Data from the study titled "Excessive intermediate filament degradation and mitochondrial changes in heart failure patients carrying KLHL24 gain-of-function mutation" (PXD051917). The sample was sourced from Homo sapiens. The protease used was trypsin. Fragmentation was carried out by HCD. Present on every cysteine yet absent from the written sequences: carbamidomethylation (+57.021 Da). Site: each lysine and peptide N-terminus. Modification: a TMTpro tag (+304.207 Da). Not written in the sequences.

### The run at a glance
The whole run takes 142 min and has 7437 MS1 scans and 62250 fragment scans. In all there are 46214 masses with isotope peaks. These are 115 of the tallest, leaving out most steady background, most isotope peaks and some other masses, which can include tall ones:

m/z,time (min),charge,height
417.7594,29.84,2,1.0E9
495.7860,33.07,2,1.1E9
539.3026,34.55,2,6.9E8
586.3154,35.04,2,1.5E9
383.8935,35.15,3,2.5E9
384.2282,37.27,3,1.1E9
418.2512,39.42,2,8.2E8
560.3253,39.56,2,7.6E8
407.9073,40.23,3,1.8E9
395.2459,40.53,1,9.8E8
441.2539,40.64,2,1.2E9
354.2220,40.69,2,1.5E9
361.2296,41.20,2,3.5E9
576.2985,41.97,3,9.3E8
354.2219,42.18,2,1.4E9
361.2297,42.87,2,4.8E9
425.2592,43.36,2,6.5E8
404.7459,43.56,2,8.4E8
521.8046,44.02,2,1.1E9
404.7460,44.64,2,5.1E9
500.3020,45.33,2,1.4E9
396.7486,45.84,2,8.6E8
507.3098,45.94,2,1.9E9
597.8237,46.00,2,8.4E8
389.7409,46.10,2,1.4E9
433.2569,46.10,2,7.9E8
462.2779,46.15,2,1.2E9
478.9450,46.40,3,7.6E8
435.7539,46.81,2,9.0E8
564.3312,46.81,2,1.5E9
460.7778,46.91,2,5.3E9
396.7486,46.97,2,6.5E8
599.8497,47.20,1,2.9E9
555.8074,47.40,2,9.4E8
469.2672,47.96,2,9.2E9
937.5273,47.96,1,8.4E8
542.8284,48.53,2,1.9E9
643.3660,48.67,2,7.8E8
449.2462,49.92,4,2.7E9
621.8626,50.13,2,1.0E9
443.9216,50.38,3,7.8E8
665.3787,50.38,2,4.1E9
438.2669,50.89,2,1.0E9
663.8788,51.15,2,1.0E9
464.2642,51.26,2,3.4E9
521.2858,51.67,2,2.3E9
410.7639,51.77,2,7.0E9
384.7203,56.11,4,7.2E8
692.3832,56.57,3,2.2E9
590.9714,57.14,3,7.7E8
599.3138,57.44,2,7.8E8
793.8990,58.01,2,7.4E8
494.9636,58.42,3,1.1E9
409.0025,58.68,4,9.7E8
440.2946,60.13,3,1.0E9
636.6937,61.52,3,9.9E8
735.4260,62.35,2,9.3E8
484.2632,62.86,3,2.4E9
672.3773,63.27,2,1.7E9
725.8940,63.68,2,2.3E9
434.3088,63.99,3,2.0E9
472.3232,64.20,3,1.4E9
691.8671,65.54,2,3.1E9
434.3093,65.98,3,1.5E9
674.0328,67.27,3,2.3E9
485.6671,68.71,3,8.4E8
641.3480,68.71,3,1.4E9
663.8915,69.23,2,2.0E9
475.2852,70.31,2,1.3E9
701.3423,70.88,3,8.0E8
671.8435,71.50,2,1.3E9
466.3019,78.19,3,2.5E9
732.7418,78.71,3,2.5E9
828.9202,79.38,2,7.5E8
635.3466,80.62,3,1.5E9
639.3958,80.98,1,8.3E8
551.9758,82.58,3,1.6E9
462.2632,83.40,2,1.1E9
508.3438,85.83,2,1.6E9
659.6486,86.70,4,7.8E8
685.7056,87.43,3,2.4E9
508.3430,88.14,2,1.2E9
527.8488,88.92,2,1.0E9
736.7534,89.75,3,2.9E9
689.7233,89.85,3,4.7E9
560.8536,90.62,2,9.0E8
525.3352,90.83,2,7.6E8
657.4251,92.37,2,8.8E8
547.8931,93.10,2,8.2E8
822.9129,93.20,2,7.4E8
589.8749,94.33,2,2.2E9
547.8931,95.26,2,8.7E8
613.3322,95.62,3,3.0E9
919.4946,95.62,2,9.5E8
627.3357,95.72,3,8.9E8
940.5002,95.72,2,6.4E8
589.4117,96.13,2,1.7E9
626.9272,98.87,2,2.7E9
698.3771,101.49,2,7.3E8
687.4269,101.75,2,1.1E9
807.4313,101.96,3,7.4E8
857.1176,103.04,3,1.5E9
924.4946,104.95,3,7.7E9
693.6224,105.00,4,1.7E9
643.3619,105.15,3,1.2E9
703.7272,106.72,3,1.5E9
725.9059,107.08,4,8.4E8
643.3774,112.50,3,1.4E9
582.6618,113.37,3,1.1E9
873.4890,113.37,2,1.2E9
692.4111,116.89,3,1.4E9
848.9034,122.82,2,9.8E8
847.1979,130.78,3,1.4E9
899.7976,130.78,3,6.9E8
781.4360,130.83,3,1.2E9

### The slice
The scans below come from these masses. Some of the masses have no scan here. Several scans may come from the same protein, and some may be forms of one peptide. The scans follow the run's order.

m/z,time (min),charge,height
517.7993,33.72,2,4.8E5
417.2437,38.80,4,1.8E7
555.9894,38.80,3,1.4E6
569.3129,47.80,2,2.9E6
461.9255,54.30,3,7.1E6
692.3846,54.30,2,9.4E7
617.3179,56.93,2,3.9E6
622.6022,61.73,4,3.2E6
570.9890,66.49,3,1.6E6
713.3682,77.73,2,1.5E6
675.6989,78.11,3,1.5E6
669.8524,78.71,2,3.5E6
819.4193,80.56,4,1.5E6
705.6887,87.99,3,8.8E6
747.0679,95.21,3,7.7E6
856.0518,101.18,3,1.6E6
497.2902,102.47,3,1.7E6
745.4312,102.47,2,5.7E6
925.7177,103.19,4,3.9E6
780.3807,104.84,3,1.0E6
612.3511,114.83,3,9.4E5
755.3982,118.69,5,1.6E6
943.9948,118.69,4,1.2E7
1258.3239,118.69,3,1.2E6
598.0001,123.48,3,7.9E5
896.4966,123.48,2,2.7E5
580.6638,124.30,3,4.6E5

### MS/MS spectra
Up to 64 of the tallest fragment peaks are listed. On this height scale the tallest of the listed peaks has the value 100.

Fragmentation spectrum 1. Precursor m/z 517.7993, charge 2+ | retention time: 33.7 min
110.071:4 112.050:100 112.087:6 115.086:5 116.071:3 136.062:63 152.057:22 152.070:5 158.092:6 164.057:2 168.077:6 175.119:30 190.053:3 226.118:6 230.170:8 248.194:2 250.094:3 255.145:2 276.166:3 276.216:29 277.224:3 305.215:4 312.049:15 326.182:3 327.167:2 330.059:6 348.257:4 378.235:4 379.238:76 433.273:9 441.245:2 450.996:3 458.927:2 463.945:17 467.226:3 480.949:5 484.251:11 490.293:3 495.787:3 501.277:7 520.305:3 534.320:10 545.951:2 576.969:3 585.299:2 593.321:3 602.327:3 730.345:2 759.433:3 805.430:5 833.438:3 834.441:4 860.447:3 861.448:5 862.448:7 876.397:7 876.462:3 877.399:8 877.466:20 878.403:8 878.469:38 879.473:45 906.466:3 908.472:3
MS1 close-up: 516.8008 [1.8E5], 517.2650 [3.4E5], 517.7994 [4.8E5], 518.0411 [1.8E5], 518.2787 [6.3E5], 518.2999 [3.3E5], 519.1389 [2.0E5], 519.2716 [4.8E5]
Match: no peptide assigned

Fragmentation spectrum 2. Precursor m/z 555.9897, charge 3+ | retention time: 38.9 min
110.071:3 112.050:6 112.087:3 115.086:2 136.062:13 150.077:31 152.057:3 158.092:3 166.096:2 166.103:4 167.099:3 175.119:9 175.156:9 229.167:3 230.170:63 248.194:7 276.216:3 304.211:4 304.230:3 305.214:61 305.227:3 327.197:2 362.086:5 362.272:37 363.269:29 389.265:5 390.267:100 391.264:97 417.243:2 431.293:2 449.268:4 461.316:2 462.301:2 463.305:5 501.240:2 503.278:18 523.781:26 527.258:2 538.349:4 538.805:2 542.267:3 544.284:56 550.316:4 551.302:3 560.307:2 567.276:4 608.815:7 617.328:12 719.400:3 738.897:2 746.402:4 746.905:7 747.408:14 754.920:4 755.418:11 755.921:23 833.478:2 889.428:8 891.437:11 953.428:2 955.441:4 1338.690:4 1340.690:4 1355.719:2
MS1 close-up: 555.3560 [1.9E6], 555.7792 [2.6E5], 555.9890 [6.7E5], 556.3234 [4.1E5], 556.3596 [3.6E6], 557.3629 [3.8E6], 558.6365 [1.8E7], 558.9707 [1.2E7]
Match: REERPENK
Certainty: 90%
Protein: Protein PRRC2C (PRRC2C, Q9Y520)
Peak annotations: 538.805 -> y(6)^2, 461.316 -> b(1) +R, 719.400 -> b(3) +EE, 551.302 -> b(6)^2 +RPE, 550.316 -> precursor-NH3^3, 833.478 -> precursor^2, 112.087 -> immonium R-NH3, 305.214 -> intact tag

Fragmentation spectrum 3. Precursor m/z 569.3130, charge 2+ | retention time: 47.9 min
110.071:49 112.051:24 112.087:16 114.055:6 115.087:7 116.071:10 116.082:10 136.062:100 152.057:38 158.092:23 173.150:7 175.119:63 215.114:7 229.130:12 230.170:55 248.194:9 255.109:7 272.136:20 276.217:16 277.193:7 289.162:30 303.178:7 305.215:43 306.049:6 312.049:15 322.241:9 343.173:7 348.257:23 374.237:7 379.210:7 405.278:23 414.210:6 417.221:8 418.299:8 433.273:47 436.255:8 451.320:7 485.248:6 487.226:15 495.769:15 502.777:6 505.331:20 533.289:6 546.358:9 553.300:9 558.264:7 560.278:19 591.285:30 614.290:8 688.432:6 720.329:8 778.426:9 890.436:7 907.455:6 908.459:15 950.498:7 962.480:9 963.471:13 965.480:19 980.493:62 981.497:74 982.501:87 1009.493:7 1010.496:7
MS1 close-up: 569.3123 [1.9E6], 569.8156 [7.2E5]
Match: LESSGAGGR
Certainty: 99%
Protein: Myeloid leukemia factor 2 (MLF2, Q15773)
Peak annotations: 175.119 -> y(1) +R, 289.162 -> y(3) +GG, 417.221 -> y(5) +GA, 591.285 -> y(7) +SS, 720.329 -> y(8) +E, 418.299 -> b(1) +L, 778.426 -> b(5), 158.092 -> y(1)-NH3, 215.114 -> y(2)-NH3, 272.136 -> y(3)-NH3, 343.173 -> y(4)-NH3, 487.226 -> y(6)-NH3, 112.087 -> immonium R-NH3, 305.215 -> intact tag

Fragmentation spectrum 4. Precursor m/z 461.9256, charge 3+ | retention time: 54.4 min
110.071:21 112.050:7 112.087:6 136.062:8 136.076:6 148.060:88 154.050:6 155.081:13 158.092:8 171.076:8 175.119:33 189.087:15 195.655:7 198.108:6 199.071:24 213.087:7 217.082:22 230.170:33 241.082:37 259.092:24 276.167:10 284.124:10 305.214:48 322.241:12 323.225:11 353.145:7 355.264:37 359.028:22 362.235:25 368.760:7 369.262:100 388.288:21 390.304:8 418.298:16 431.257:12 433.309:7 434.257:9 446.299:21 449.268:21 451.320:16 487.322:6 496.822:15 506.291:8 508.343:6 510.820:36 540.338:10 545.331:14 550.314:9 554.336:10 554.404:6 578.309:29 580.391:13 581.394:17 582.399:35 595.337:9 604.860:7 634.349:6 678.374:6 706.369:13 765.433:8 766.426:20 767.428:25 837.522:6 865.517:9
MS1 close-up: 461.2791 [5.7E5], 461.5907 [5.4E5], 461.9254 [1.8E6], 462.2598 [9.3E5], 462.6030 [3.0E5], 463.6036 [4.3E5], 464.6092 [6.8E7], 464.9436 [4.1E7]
Match: KPGESEE
Certainty: 95%
Protein: T-complex protein 1 subunit epsilon (CCT5, P48643)
Peak annotations: 148.060 -> y(1) +E, 369.262 -> b(1)^2 +K, 446.299 -> b(3)^2 +PG, 510.820 -> b(4)^2 +E, 554.336 -> b(5)^2 +S, 259.092 -> y(2)-H2O, 545.331 -> b(5)-H2O^2, 284.124 -> internal PGE, 305.214 -> intact tag

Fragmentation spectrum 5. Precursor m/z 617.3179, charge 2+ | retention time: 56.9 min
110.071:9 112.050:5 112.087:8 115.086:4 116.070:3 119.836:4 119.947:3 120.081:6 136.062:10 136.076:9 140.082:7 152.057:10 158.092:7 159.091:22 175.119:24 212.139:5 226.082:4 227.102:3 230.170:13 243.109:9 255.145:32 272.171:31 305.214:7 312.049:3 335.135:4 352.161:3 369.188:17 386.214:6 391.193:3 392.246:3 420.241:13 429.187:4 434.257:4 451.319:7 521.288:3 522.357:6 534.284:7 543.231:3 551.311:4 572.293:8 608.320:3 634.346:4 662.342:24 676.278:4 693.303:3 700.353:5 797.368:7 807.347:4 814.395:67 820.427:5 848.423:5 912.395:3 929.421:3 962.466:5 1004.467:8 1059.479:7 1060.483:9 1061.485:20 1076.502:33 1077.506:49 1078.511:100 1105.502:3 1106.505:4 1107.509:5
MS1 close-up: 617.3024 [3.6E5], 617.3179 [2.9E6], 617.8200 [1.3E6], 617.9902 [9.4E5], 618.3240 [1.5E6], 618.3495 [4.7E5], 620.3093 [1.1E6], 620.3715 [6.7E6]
Match: DNQWNPR
Certainty: 99%
Protein: Protein PRRC2C (PRRC2C, Q9Y520)
Peak annotations: 175.119 -> y(1) +R, 272.171 -> y(2) +P, 386.214 -> y(3) +N, 572.293 -> y(4) +W, 700.353 -> y(5) +Q, 814.395 -> y(6) +N, 420.241 -> b(1) +D, 534.284 -> b(2) +N, 662.342 -> b(3) +Q, 848.423 -> b(4) +W, 962.466 -> b(5) +N, 158.092 -> y(1)-NH3, 255.145 -> y(2)-NH3, 369.188 -> y(3)-NH3, 797.368 -> y(6)-NH3, 392.246 -> a(1), 634.346 -> a(3), 820.427 -> a(4), 243.109 -> internal NQ, 429.187 -> internal NQW, 543.231 -> internal NQWN, 112.087 -> immonium R-NH3, 159.091 -> immonium W, 305.214 -> intact tag

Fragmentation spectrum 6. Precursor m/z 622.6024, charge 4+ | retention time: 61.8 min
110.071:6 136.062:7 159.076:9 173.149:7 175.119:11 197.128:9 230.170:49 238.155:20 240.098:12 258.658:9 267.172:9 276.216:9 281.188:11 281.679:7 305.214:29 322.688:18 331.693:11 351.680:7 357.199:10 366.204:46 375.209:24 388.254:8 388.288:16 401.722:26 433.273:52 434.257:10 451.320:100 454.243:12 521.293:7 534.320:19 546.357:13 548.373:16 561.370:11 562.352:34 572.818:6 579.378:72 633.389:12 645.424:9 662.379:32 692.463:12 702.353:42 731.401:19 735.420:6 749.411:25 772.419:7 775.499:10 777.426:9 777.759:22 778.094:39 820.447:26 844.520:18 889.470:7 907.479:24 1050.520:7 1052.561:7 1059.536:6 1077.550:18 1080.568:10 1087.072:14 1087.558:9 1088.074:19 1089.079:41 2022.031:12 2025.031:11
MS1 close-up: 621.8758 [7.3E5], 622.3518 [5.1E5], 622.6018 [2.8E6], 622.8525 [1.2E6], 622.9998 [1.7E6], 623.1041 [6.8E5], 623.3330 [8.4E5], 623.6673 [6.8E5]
Match: ELEKEQEQEREK
Certainty: 60%
Protein: Protein PRRC2C (PRRC2C, Q9Y520), if the peptide is right
Peak annotations: 451.320 -> y(1) +K, 434.257 -> b(1) +E, 562.352 -> y(2)-H2O, 281.679 -> y(2)-H2O^2, 305.214 -> intact tag

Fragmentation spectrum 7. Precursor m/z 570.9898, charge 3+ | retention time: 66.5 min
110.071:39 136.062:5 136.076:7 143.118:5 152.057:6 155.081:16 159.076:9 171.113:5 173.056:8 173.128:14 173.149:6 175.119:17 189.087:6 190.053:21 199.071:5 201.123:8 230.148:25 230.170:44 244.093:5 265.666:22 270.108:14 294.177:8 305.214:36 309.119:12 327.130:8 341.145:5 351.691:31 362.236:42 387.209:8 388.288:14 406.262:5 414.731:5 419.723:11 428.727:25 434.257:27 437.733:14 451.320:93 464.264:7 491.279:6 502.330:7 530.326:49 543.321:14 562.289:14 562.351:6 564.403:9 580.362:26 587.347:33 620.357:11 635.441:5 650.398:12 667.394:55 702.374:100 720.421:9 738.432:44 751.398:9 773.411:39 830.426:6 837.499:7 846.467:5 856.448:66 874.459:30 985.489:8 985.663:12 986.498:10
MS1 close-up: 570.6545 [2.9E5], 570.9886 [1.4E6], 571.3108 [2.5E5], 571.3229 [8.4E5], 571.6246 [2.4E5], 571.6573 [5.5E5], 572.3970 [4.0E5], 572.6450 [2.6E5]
Match: GPAGDATVASEK
Certainty: 99%
Protein: Neutral amino acid transporter B(0) (SLC1A5, Q15758)
Peak annotations: 451.320 -> y(1) +K, 580.362 -> y(2) +E, 667.394 -> y(3) +S, 738.432 -> y(4) +A, 837.499 -> y(5) +V, 362.236 -> b(1) +G, 530.326 -> b(3) +PA, 587.347 -> b(4) +G, 702.374 -> b(5) +D, 773.411 -> b(6) +A, 874.459 -> b(7) +T, 562.351 -> y(2)-H2O, 720.421 -> y(4)-H2O, 856.448 -> b(7)-H2O, 502.330 -> a(3), 846.467 -> a(7), 143.118 -> internal VA-CO, 159.076 -> internal AS, 171.113 -> internal VA, 173.056 -> internal GD, 173.128 -> internal TV-CO, 201.123 -> internal TV, 244.093 -> internal AGD, 341.145 -> internal PAGD, 305.214 -> intact tag

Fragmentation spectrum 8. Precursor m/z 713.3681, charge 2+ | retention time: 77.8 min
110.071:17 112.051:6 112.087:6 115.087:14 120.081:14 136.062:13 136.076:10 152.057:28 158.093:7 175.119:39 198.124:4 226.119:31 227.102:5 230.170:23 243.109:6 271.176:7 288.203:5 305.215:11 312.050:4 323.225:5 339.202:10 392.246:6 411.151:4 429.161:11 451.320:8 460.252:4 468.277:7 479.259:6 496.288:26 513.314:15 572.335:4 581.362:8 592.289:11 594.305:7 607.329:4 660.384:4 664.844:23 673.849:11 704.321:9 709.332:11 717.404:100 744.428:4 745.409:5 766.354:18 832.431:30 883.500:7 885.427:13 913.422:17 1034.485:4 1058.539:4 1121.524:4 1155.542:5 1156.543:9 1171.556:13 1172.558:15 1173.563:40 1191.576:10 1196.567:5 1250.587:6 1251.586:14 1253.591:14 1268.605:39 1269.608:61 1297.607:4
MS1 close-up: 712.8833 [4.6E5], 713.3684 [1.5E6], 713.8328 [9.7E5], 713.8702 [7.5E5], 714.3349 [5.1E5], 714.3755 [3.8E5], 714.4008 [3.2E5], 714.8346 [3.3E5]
Match: SSDDGFPQIR
Certainty: 99%
Protein: Sialate O-acetylesterase (SIAE, Q9HAT2)
Peak annotations: 175.119 -> y(1) +R, 288.203 -> y(2) +I, 513.314 -> y(4) +PQ, 660.384 -> y(5) +F, 717.404 -> y(6) +G, 832.431 -> y(7) +D, 1034.485 -> y(9) +SD, 392.246 -> b(1) +S, 594.305 -> b(3) +SD, 709.332 -> b(4) +D, 766.354 -> b(5) +G, 913.422 -> b(6) +F, 158.093 -> y(1)-NH3, 271.176 -> y(2)-NH3, 496.288 -> y(4)-NH3, 885.427 -> a(6), 339.202 -> internal PQI, 112.087 -> immonium R-NH3, 120.081 -> immonium F, 305.215 -> intact tag

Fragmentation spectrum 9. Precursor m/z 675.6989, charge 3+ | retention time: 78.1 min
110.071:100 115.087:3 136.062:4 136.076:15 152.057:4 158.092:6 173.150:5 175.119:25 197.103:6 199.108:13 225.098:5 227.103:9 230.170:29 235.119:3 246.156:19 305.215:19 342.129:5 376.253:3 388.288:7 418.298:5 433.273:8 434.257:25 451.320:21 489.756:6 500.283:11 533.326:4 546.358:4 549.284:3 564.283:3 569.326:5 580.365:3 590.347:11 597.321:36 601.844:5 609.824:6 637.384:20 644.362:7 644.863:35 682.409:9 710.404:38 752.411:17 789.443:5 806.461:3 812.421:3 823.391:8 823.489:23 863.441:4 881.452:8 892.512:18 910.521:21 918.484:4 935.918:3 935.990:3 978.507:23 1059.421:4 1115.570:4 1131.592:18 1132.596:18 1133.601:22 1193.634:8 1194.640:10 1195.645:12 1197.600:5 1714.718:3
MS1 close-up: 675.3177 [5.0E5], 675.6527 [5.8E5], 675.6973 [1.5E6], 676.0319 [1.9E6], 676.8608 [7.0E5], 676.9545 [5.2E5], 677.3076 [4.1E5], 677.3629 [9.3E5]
Match: EYILSHPEDGEK
Certainty: 99%
Protein: Dedicator of cytokinesis protein 4 (DOCK4, Q8N1I0)
Peak annotations: 451.320 -> y(1) +K, 580.365 -> y(2) +E, 637.384 -> y(3) +G, 752.411 -> y(4) +D, 881.452 -> y(5) +E, 978.507 -> y(6) +P, 489.756 -> y(6)^2, 1115.570 -> y(7) +H, 434.257 -> b(1) +E, 597.321 -> b(2) +Y, 710.404 -> b(3) +I, 823.489 -> b(4) +L, 910.521 -> b(5) +S, 863.441 -> y(5)-H2O, 549.284 -> y(7)-H2O^2, 892.512 -> b(5)-H2O, 569.326 -> a(2), 682.409 -> a(3), 197.103 -> internal SH-CO, 199.108 -> internal PE-CO, 225.098 -> internal SH, 227.103 -> internal PE, 235.119 -> internal HP, 342.129 -> internal PED, 110.071 -> immonium H, 136.076 -> immonium Y, 305.215 -> intact tag

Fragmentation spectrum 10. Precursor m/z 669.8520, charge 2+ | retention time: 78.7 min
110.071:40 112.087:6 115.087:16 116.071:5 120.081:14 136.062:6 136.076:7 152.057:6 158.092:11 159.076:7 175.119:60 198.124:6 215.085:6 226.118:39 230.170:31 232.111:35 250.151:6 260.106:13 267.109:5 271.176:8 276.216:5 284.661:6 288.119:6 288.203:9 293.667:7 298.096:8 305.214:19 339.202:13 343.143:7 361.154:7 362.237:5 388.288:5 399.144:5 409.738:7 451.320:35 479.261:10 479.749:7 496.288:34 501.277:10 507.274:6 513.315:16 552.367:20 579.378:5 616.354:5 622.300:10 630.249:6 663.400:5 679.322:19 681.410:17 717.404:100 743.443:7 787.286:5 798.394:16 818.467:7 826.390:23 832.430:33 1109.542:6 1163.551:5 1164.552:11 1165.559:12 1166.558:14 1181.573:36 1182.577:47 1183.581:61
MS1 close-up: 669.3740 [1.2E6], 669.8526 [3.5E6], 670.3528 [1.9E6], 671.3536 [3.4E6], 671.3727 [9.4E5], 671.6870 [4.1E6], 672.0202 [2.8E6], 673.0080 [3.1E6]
Relative to scan 8, the neutral mass is about 87.03 Da lighter. Recurring here: scan 8's y(1), y(2), y(4), y(6) and y(7). Moved by the same mass: scan 8's b(3) to 507.274 (b(2) here), b(4) to 622.300 (b(3) here), b(5) to 679.322 (b(4) here), b(6) to 826.390 (b(5) here).
Match: SDDGFPQIR
Certainty: 99%
Protein: Sialate O-acetylesterase (SIAE, Q9HAT2)
Peak annotations: 175.119 -> y(1) +R, 288.203 -> y(2) +I, 513.315 -> y(4) +PQ, 717.404 -> y(6) +GF, 832.430 -> y(7) +D, 507.274 -> b(2) +SD, 622.300 -> b(3) +D, 679.322 -> b(4) +G, 826.390 -> b(5) +F, 158.092 -> y(1)-NH3, 271.176 -> y(2)-NH3, 496.288 -> y(4)-NH3, 798.394 -> a(5), 339.202 -> internal PQI, 112.087 -> immonium R-NH3, 120.081 -> immonium F, 305.214 -> intact tag

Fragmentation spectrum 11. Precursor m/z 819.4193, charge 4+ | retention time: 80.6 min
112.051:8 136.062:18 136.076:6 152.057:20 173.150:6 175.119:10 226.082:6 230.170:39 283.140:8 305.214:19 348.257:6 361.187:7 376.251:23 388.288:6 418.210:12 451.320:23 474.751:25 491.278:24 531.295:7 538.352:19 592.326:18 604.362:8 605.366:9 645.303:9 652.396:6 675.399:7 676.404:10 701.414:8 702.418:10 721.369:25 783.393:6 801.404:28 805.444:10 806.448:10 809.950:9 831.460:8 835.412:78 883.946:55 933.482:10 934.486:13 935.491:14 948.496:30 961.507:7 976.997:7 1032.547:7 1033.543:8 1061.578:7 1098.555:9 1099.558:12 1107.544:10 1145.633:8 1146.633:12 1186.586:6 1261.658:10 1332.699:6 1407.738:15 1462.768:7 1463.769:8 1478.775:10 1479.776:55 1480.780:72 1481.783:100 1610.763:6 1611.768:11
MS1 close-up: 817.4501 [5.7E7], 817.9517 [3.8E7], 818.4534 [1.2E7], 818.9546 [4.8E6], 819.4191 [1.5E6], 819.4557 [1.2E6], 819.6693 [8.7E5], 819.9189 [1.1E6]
Match: ASEENLLSSSSVPSADRDSSPTTNSK
Certainty: 90%
Protein: Eukaryotic translation initiation factor 4E transporter (EIF4ENIF1, Q9NRA8)
Peak annotations: 451.320 -> y(1) +K, 538.352 -> y(2) +S, 652.396 -> y(3) +N, 883.946 -> y(14)^2, 933.482 -> y(15)^2 +V, 976.997 -> y(16)^2 +S, 1107.544 -> y(19)^2 +SSS, 376.251 -> b(1) +A, 592.326 -> b(3) +SE, 721.369 -> b(4) +E, 835.412 -> b(5) +N, 948.496 -> b(6) +L, 1061.578 -> b(7) +L, 783.393 -> y(12)-NH3^2, 348.257 -> a(1), 305.214 -> intact tag

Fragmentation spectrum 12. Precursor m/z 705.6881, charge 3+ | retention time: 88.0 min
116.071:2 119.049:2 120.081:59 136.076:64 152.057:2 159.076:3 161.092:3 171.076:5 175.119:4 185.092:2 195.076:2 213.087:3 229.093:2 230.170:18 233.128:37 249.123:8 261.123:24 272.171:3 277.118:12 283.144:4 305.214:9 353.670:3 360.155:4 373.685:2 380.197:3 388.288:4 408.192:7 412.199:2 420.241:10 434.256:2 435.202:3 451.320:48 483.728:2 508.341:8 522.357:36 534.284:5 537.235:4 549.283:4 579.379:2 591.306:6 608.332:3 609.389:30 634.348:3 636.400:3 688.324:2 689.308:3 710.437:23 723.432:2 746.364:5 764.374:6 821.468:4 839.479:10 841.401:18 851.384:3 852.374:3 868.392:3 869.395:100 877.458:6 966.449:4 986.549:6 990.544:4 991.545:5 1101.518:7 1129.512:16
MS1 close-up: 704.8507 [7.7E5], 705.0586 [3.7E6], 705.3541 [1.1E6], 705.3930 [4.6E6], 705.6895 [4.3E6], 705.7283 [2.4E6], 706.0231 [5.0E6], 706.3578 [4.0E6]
Match: DNGDYPYFETSAK
Certainty: 99%
Protein: Ras-related protein Rab-9A (RAB9A, P51151)
Peak annotations: 451.320 -> y(1) +K, 522.357 -> y(2) +A, 609.389 -> y(3) +S, 710.437 -> y(4) +T, 839.479 -> y(5) +E, 986.549 -> y(6) +F, 420.241 -> b(1) +D, 534.284 -> b(2) +N, 591.306 -> b(3) +G, 869.395 -> b(5) +DY, 966.449 -> b(6) +P, 1129.512 -> b(7) +Y, 821.468 -> y(5)-H2O, 688.324 -> b(4)-H2O, 689.308 -> b(4)-NH3, 851.384 -> b(5)-H2O, 852.374 -> b(5)-NH3, 841.401 -> a(5), 1101.518 -> a(7), 159.076 -> internal SA, 233.128 -> internal YP-CO, 249.123 -> internal FE-CO, 261.123 -> internal YP, 277.118 -> internal FE, 408.192 -> internal PYF, 537.235 -> internal PYFE, 120.081 -> immonium F, 136.076 -> immonium Y, 305.214 -> intact tag

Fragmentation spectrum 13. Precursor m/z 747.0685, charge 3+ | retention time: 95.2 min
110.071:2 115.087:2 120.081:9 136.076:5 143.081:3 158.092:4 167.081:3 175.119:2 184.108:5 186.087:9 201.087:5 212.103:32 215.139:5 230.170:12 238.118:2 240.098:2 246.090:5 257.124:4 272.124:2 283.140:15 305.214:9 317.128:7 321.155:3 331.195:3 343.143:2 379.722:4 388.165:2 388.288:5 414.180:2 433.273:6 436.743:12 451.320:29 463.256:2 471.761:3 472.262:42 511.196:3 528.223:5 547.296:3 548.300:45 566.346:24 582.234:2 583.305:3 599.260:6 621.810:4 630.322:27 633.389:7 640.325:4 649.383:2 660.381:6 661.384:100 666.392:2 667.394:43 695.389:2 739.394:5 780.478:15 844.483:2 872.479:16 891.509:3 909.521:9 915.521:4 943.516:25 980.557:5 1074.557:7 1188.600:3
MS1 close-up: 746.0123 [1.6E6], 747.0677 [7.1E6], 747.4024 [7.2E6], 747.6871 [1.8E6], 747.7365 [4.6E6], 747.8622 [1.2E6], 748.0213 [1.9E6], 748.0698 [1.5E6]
Match: QDLPNAMNAAEITDK
Certainty: 99%
Protein: ADP-ribosylation factor 1 (ARF1, P84077) (or a close relative)
Peak annotations: 451.320 -> y(1) +K, 566.346 -> y(2) +D, 667.394 -> y(3) +T, 780.478 -> y(4) +I, 909.521 -> y(5) +E, 980.557 -> y(6) +A, 433.273 -> b(1) +Q, 548.300 -> b(2) +D, 661.384 -> b(3) +L, 872.479 -> b(5) +PN, 943.516 -> b(6) +A, 1074.557 -> b(7) +M, 1188.600 -> b(8) +N, 649.383 -> y(3)-H2O, 891.509 -> y(5)-H2O, 640.325 -> y(9)-NH3^2, 633.389 -> a(3), 844.483 -> a(5), 915.521 -> a(6), 115.087 -> internal AA-CO, 143.081 -> internal AA, 158.092 -> internal NA-CO, 184.108 -> internal PN-CO, 186.087 -> internal NA, 201.087 -> internal AE, 212.103 -> internal PN, 215.139 -> internal IT, 246.090 -> internal MN, 257.124 -> internal NAA, 272.124 -> internal AAE, 283.140 -> internal PNA, 317.128 -> internal NAM, 388.165 -> internal AMNA, 414.180 -> internal PNAM, 528.223 -> internal PNAMN, 599.260 -> internal PNAMNA, 305.214 -> intact tag

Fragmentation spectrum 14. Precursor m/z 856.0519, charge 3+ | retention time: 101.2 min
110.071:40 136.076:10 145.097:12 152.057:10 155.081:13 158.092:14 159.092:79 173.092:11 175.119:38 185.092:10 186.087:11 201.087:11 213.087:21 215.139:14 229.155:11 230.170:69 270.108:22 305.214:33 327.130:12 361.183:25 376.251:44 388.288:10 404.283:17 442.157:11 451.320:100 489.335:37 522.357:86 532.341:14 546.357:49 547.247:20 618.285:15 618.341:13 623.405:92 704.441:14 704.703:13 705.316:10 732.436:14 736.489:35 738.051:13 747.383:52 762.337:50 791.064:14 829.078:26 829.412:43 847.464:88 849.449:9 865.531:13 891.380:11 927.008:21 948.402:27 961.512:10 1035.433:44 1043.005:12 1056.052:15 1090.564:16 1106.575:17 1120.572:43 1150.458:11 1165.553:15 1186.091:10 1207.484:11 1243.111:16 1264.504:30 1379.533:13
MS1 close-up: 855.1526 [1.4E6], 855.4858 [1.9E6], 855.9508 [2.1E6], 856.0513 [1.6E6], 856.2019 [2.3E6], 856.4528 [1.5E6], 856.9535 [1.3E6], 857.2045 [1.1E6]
Match: ALGWDWGPDGGDSGEGSAGEGER
Certainty: 99%
Protein: Long-chain fatty acid transport protein 3 (SLC27A3, Q5K4L6)
Peak annotations: 175.119 -> y(1) +R, 361.183 -> y(3) +GE, 547.247 -> y(5) +GE, 618.285 -> y(6) +A, 705.316 -> y(7) +S, 762.337 -> y(8) +G, 891.380 -> y(9) +E, 948.402 -> y(10) +G, 1035.433 -> y(11) +S, 1150.458 -> y(12) +D, 1207.484 -> y(13) +G, 1264.504 -> y(14) +G, 1379.533 -> y(15) +D, 376.251 -> b(1) +A, 489.335 -> b(2) +L, 546.357 -> b(3) +G, 732.436 -> b(4) +W, 847.464 -> b(5) +D, 1090.564 -> b(7) +WG, 158.092 -> y(1)-NH3, 704.441 -> a(4), 270.108 -> internal GPD, 327.130 -> internal GPDG, 442.157 -> internal PDGGD, 159.092 -> immonium W, 305.214 -> intact tag

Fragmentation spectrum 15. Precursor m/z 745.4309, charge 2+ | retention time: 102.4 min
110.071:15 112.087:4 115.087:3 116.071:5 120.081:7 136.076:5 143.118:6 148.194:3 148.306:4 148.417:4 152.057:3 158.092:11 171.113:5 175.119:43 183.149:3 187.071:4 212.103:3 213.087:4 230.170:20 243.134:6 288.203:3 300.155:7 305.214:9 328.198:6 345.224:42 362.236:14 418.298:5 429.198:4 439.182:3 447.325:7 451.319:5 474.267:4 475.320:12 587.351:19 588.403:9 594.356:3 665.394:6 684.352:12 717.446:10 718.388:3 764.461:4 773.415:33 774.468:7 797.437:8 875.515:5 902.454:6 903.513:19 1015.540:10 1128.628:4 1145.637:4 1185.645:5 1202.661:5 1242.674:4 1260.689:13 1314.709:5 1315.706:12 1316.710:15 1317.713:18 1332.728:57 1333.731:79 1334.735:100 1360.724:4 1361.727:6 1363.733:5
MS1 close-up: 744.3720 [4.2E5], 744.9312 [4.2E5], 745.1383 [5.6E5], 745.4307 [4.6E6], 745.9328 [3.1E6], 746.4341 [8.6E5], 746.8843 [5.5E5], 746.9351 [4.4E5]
Match: GILEGELEGIR
Certainty: 99%
Protein: 2-amino-3-ketobutyrate coenzyme A ligase, mitochondrial (GCAT, O75600)
Peak annotations: 175.119 -> y(1) +R, 288.203 -> y(2) +I, 345.224 -> y(3) +G, 474.267 -> y(4) +E, 587.351 -> y(5) +L, 773.415 -> y(7) +GE, 902.454 -> y(8) +E, 1015.540 -> y(9) +L, 1128.628 -> y(10) +I, 362.236 -> b(1) +G, 475.320 -> b(2) +I, 588.403 -> b(3) +L, 717.446 -> b(4) +E, 774.468 -> b(5) +G, 903.513 -> b(6) +E, 1145.637 -> b(8) +LE, 1202.661 -> b(9) +G, 158.092 -> y(1)-NH3, 328.198 -> y(3)-NH3, 447.325 -> a(2), 875.515 -> a(6), 300.155 -> internal LEG, 429.198 -> internal LEGE, 112.087 -> immonium R-NH3, 305.214 -> intact tag

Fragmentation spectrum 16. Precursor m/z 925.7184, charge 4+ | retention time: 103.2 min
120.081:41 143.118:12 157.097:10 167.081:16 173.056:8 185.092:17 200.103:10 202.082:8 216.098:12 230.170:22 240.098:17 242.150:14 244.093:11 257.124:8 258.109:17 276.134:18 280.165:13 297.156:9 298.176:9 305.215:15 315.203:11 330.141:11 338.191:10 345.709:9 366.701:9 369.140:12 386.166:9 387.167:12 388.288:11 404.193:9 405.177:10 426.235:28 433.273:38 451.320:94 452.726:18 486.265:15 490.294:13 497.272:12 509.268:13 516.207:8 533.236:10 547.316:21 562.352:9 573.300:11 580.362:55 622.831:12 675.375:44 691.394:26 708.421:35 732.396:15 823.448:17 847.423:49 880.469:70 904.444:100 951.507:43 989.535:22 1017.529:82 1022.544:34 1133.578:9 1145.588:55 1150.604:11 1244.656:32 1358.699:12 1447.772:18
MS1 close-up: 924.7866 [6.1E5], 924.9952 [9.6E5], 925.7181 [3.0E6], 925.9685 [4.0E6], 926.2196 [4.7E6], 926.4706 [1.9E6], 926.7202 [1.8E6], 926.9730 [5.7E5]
Match: QGGQGDGIQVNSQFQQEFPSLQAAGDQEK
Certainty: 99%
Protein: Protein PRRC2C (PRRC2C, Q9Y520)
Peak annotations: 451.320 -> y(1) +K, 580.362 -> y(2) +E, 708.421 -> y(3) +Q, 823.448 -> y(4) +D, 880.469 -> y(5) +G, 951.507 -> y(6) +A, 1022.544 -> y(7) +A, 1150.604 -> y(8) +Q, 1447.772 -> y(11) +PSL, 433.273 -> b(1) +Q, 490.294 -> b(2) +G, 547.316 -> b(3) +G, 675.375 -> b(4) +Q, 732.396 -> b(5) +G, 847.423 -> b(6) +D, 904.444 -> b(7) +G, 1017.529 -> b(8) +I, 1145.588 -> b(9) +Q, 1244.656 -> b(10) +V, 1358.699 -> b(11) +N, 562.352 -> y(2)-H2O, 691.394 -> y(3)-NH3, 345.709 -> y(3)-H2O^2, 1133.578 -> y(8)-NH3, 989.535 -> a(8), 157.097 -> internal PS-CO, 167.081 -> internal PS-H2O, 173.056 -> internal GD, 185.092 -> internal PS, 200.103 -> internal QA, 202.082 -> internal NS, 216.098 -> internal SQ, 240.098 -> internal QE-H2O, 242.150 -> internal IQ, 244.093 -> internal DQ, 257.124 -> internal QQ, 258.109 -> internal QE, 276.134 -> internal QF, 280.165 -> internal PSL-H2O, 298.176 -> internal PSL, 330.141 -> internal NSQ, 386.166 -> internal QQE, 387.167 -> internal QEF-H2O, 404.193 -> internal QFQ, 405.177 -> internal QEF, 426.235 -> internal PSLQ, 497.272 -> internal PSLQA, 533.236 -> internal FQQE, 120.081 -> immonium F, 305.215 -> intact tag

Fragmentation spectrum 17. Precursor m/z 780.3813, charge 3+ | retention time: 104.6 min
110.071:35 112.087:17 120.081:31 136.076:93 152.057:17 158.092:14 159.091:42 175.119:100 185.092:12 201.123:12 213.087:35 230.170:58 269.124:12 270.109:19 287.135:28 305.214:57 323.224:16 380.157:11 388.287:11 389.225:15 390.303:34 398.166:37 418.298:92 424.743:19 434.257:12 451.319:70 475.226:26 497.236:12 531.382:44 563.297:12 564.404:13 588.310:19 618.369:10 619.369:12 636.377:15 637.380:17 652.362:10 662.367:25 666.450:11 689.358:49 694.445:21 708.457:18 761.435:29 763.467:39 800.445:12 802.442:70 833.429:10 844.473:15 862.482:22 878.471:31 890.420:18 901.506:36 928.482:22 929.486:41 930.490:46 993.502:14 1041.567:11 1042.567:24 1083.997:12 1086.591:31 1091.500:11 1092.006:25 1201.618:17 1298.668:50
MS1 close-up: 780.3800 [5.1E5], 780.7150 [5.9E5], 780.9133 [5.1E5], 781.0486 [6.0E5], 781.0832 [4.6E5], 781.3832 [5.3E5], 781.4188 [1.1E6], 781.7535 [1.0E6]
Match: FEAMERYDDAIQLYDR
Certainty: 90%
Protein: ER membrane protein complex subunit 2 (EMC2, Q15006)
Peak annotations: 175.119 -> y(1) +R, 878.471 -> y(7), 993.502 -> y(8) +D, 652.362 -> b(3) +FEA, 158.092 -> y(1)-NH3, 1091.500 -> y(9)-NH3, 112.087 -> immonium R-NH3, 120.081 -> immonium F, 136.076 -> immonium Y, 305.214 -> intact tag

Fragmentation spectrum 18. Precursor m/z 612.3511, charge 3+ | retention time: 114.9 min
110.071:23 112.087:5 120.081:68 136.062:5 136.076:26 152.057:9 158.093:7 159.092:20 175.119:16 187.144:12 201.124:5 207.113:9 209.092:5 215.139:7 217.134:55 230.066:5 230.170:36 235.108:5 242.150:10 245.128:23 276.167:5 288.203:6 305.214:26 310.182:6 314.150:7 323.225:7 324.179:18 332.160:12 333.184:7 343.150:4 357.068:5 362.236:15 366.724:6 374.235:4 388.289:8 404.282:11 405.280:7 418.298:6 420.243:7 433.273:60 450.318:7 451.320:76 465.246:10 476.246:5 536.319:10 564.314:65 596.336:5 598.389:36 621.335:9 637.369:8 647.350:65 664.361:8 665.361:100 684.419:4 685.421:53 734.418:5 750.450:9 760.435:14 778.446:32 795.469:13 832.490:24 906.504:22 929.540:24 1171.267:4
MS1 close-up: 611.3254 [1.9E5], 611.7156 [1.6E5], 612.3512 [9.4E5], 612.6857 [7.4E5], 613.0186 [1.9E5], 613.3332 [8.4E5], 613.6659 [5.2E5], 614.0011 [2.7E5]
Match: GAMTLQPFSFK
Certainty: 99%
Protein: Leucine-rich repeat LGI family member 2 (LGI2, Q8N0V4)
Peak annotations: 451.320 -> y(1) +K, 598.389 -> y(2) +F, 685.421 -> y(3) +S, 832.490 -> y(4) +F, 929.540 -> y(5) +P, 362.236 -> b(1) +G, 433.273 -> b(2) +A, 564.314 -> b(3) +M, 665.361 -> b(4) +T, 778.446 -> b(5) +L, 906.504 -> b(6) +Q, 647.350 -> b(4)-H2O, 760.435 -> b(5)-H2O, 405.280 -> a(2), 536.319 -> a(3), 637.369 -> a(4), 750.450 -> a(5), 187.144 -> internal TL-CO, 207.113 -> internal FS-CO, 215.139 -> internal TL, 217.134 -> internal PF-CO, 235.108 -> internal FS, 242.150 -> internal LQ, 245.128 -> internal PF, 314.150 -> internal PFS-H2O, 332.160 -> internal PFS, 120.081 -> immonium F, 305.214 -> intact tag

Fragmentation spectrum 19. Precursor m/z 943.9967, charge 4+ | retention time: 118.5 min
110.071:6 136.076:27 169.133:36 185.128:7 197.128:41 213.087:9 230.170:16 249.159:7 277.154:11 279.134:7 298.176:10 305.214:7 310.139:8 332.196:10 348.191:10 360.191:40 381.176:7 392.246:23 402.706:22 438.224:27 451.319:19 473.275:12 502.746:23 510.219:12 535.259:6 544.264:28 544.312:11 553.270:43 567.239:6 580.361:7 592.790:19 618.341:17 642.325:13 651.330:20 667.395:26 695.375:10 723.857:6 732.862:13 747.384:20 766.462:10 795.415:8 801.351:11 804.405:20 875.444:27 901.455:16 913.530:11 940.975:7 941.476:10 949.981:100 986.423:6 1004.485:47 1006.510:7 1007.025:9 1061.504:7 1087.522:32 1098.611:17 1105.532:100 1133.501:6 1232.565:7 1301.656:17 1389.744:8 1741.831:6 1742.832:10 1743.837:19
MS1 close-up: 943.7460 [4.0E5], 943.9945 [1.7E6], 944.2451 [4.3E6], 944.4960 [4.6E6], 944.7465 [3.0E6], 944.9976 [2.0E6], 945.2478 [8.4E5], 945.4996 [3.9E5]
Match: SPEEGAETPVYLALLPPDAEGPHGQFVSEK
Certainty: 99%
Protein: Carbonyl reductase [NADPH] 1 (CBR1, P16152)
Peak annotations: 451.319 -> y(1) +K, 580.361 -> y(2) +E, 667.395 -> y(3) +S, 766.462 -> y(4) +V, 913.530 -> y(5) +F, 1098.611 -> y(7) +GQ, 1389.744 -> y(10) +GPH, 695.375 -> y(10)^2, 795.415 -> y(12)^2 +AE, 901.455 -> y(14)^2 +PD, 949.981 -> y(15)^2 +P, 392.246 -> b(1) +S, 618.341 -> b(3) +PE, 747.384 -> b(4) +E, 804.405 -> b(5) +G, 875.444 -> b(6) +A, 1004.485 -> b(7) +E, 1105.532 -> b(8) +T, 1301.656 -> b(10) +PV, 940.975 -> y(15)-H2O^2, 941.476 -> y(15)-NH3^2, 1087.522 -> b(8)-H2O, 169.133 -> internal PV-CO, 185.128 -> internal LA, 197.128 -> internal PV, 213.087 -> internal PD, 249.159 -> internal YL-CO, 277.154 -> internal YL, 298.176 -> internal TPV, 310.139 -> internal PPD, 348.191 -> internal YLA, 360.191 -> internal PVY, 381.176 -> internal PPDA, 473.275 -> internal PVYL, 510.219 -> internal PPDAE, 544.312 -> internal PVYLA, 567.239 -> internal PPDAEG, 110.071 -> immonium H, 136.076 -> immonium Y, 305.214 -> intact tag

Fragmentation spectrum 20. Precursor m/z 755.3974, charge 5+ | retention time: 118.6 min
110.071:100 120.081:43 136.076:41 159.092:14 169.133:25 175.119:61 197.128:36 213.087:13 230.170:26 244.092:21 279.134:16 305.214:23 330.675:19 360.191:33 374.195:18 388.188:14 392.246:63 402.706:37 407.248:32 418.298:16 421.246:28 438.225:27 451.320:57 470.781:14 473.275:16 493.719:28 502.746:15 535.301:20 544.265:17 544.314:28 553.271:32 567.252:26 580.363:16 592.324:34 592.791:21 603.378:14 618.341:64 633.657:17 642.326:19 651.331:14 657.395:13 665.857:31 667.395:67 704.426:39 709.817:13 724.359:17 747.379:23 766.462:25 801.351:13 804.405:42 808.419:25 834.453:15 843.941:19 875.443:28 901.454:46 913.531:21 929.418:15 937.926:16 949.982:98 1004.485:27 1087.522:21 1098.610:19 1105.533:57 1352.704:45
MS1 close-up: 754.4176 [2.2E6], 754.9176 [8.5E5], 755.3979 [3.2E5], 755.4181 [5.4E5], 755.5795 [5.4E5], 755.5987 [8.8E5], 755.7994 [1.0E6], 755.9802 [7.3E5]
The same neutral mass as scan 19, in a different charge state and at about the same time. The peaks in common include that scan's y(1), y(2), y(3), y(4), y(5), y(7), y(14)^2 and y(15)^2.
Match: SPEEGAETPVYLALLPPDAEGPHGQFVSEK
Certainty: 99%
Protein: Carbonyl reductase [NADPH] 1 (CBR1, P16152)
Peak annotations: 451.320 -> y(1) +K, 580.363 -> y(2) +E, 667.395 -> y(3) +S, 766.462 -> y(4) +V, 913.531 -> y(5) +F, 1098.610 -> y(7) +GQ, 901.454 -> y(14)^2, 949.982 -> y(15)^2 +P, 633.657 -> y(15)^3, 392.246 -> b(1) +S, 618.341 -> b(3) +PE, 747.379 -> b(4) +E, 804.405 -> b(5) +G, 875.443 -> b(6) +A, 1004.485 -> b(7) +E, 1105.533 -> b(8) +T, 1087.522 -> b(8)-H2O, 169.133 -> internal PV-CO, 197.128 -> internal PV, 213.087 -> internal PD, 360.191 -> internal PVY, 473.275 -> internal PVYL, 544.314 -> internal PVYLA, 657.395 -> internal PVYLAL, 110.071 -> immonium H, 120.081 -> immonium F, 136.076 -> immonium Y, 305.214 -> intact tag

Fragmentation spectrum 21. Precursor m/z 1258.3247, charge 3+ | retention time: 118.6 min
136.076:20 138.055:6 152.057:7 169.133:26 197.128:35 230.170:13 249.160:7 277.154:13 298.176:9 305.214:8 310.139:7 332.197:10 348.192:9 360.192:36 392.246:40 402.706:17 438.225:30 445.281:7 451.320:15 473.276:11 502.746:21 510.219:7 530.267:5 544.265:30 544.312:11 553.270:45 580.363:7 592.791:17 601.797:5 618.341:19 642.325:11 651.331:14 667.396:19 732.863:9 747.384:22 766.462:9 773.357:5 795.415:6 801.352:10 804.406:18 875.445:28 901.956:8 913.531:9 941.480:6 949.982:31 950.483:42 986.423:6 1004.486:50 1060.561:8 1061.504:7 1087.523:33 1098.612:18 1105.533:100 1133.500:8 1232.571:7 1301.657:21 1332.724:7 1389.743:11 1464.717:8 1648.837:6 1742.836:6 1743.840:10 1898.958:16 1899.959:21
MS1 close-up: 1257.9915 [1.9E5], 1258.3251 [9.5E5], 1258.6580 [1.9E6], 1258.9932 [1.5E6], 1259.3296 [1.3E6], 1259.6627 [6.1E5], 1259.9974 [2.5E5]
The same neutral mass as scan 20, at another charge and at about the same time. The peaks in common include scan 20's b(8), y(1), y(2), y(3), y(4), y(5), y(7) and y(15)^2.
Match: SPEEGAETPVYLALLPPDAEGPHGQFVSEK
Certainty: 99%
Protein: Carbonyl reductase [NADPH] 1 (CBR1, P16152)
Peak annotations: 451.320 -> y(1) +K, 580.363 -> y(2) +E, 667.396 -> y(3) +S, 766.462 -> y(4) +V, 913.531 -> y(5) +F, 1098.612 -> y(7) +GQ, 1332.724 -> y(9) +PH, 1389.743 -> y(10) +G, 795.415 -> y(12)^2 +AE, 1898.958 -> y(15) +PPD, 949.982 -> y(15)^2, 392.246 -> b(1) +S, 618.341 -> b(3) +PE, 747.384 -> b(4) +E, 804.406 -> b(5) +G, 875.445 -> b(6) +A, 1004.486 -> b(7) +E, 1105.533 -> b(8) +T, 1301.657 -> b(10) +PV, 1464.717 -> b(11) +Y, 1648.837 -> b(13) +LA, 1087.523 -> b(8)-H2O, 169.133 -> internal PV-CO, 197.128 -> internal PV, 249.160 -> internal YL-CO, 277.154 -> internal YL, 298.176 -> internal TPV, 310.139 -> internal PPD, 348.192 -> internal YLA, 360.192 -> internal PVY, 473.276 -> internal PVYL, 510.219 -> internal PPDAE, 544.312 -> internal PVYLA, 136.076 -> immonium Y, 305.214 -> intact tag, 950.483 -> y(15)^2 isotope, 1899.959 -> y(15) isotope

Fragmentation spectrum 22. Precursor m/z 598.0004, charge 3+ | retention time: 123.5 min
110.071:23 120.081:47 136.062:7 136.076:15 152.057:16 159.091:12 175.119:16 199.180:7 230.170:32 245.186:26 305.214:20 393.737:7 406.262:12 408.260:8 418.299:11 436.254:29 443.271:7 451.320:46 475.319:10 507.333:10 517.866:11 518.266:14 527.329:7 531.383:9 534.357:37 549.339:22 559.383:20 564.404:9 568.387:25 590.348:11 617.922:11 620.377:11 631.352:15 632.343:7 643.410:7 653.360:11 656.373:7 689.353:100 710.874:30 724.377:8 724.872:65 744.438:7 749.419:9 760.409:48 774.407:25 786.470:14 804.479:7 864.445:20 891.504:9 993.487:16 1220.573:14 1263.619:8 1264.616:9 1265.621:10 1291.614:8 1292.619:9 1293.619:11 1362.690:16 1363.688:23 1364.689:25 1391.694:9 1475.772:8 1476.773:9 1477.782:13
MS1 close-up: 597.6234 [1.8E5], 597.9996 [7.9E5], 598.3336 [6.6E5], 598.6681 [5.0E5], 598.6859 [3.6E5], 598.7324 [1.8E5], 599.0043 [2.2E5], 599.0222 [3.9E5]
Match: MLAEDELRDAVLL
Certainty: 99%
Protein: ADP-ribosylation factor 1 (ARF1, P84077) (or a close relative)
Peak annotations: 245.186 -> y(2) +LL, 436.254 -> b(1) +M, 549.339 -> b(2) +L, 620.377 -> b(3) +A, 749.419 -> b(4) +E, 864.445 -> b(5) +D, 993.487 -> b(6) +E, 689.353 -> b(9)^2 +LRD, 724.872 -> b(10)^2 +A, 774.407 -> b(11)^2 +V, 408.260 -> a(1), 305.214 -> intact tag

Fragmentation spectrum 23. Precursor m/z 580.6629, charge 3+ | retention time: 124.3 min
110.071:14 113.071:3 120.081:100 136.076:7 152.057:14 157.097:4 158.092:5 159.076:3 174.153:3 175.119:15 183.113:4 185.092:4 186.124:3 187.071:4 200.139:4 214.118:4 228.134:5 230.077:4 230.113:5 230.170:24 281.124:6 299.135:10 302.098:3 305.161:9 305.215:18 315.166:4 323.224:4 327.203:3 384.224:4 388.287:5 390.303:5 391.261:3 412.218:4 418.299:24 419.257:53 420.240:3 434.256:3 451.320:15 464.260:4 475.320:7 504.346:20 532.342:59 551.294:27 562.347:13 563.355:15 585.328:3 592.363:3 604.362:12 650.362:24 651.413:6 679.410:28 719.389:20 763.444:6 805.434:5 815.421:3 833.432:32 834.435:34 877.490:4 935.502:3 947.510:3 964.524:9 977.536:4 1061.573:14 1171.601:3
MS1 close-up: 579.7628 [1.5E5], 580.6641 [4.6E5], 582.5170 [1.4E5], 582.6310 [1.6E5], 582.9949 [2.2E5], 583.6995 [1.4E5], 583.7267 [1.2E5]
Match: NIFPSNLVSAAFR
Certainty: 99%
Protein: Neutral amino acid transporter B(0) (SLC1A5, Q15758)
Peak annotations: 175.119 -> y(1) +R, 464.260 -> y(4) +AAF, 551.294 -> y(5) +S, 650.362 -> y(6) +V, 763.444 -> y(7) +L, 877.490 -> y(8) +N, 964.524 -> y(9) +S, 1061.573 -> y(10) +P, 419.257 -> b(1) +N, 532.342 -> b(2) +I, 679.410 -> b(3) +F, 977.536 -> b(6) +PSN, 158.092 -> y(1)-NH3, 305.161 -> y(2)-NH3, 391.261 -> a(1), 504.346 -> a(2), 651.413 -> a(3), 157.097 -> internal PS-CO, 159.076 -> internal SA, 185.092 -> internal PS, 200.139 -> internal NL-CO, 228.134 -> internal NL, 230.113 -> internal SAA, 281.124 -> internal PSN-H2O, 299.135 -> internal PSN, 315.166 -> internal SNL, 327.203 -> internal NLV, 412.218 -> internal PSNL, 120.081 -> immonium F, 305.215 -> intact tag

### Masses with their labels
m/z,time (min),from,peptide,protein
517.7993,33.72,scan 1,unassigned,-
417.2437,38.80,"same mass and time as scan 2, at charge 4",REERPENK,PRRC2C
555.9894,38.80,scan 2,REERPENK,PRRC2C
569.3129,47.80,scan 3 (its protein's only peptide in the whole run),LESSGAGGR,MLF2 (rests on one peptide)
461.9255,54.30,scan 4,KPGESEE,CCT5
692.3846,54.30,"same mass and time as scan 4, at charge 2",KPGESEE,CCT5
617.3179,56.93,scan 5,DNQWNPR,PRRC2C
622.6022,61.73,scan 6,ELEKEQEQEREK (uncertain),"PRRC2C, if the peptide is right"
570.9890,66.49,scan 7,GPAGDATVASEK,SLC1A5
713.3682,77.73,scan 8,SSDDGFPQIR,SIAE
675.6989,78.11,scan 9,EYILSHPEDGEK,DOCK4
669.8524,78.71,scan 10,SDDGFPQIR,SIAE
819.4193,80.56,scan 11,ASEENLLSSSSVPSADRDSSPTTNSK,EIF4ENIF1
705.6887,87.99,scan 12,DNGDYPYFETSAK,RAB9A
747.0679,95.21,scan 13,QDLPNAMNAAEITDK,ARF1 (or a close relative)
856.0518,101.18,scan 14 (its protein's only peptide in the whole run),ALGWDWGPDGGDSGEGSAGEGER,SLC27A3 (rests on one peptide)
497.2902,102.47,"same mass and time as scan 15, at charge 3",GILEGELEGIR,GCAT
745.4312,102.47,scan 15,GILEGELEGIR,GCAT
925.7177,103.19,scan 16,QGGQGDGIQVNSQFQQEFPSLQAAGDQEK,PRRC2C
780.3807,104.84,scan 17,FEAMERYDDAIQLYDR,EMC2
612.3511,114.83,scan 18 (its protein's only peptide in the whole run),GAMTLQPFSFK,LGI2 (rests on one peptide)
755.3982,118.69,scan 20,SPEEGAETPVYLALLPPDAEGPHGQFVSEK,CBR1
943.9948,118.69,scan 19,SPEEGAETPVYLALLPPDAEGPHGQFVSEK,CBR1
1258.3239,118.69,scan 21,SPEEGAETPVYLALLPPDAEGPHGQFVSEK,CBR1
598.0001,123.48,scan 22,MLAEDELRDAVLL,ARF1 (or a close relative)
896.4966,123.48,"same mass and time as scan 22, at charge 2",MLAEDELRDAVLL,ARF1 (or a close relative)
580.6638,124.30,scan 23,NIFPSNLVSAAFR,SLC1A5

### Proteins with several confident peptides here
- Scans 2, 5 and 16: 3 peptides of Protein PRRC2C (PRRC2C, Q9Y520). These scans cover residues 126-154, 1289-1296 and 1372-1378 of its 2896 residues. Scan 6 may belong here too.
- Scans 7 and 23: 2 peptides of Neutral amino acid transporter B(0) (SLC1A5, Q15758). These scans cover residues 190-202 and 526-537 of its 541 residues.
- Scans 8 and 10: 2 peptides of Sialate O-acetylesterase (SIAE, Q9HAT2). These scans cover residues 331-340 of its 523 residues.
- Scans 13 and 22: 2 peptides of ADP-ribosylation factor 1 (ARF1, P84077). These scans cover residues 110-122 and 128-142 of its 181 residues. Each could also come from a close relative.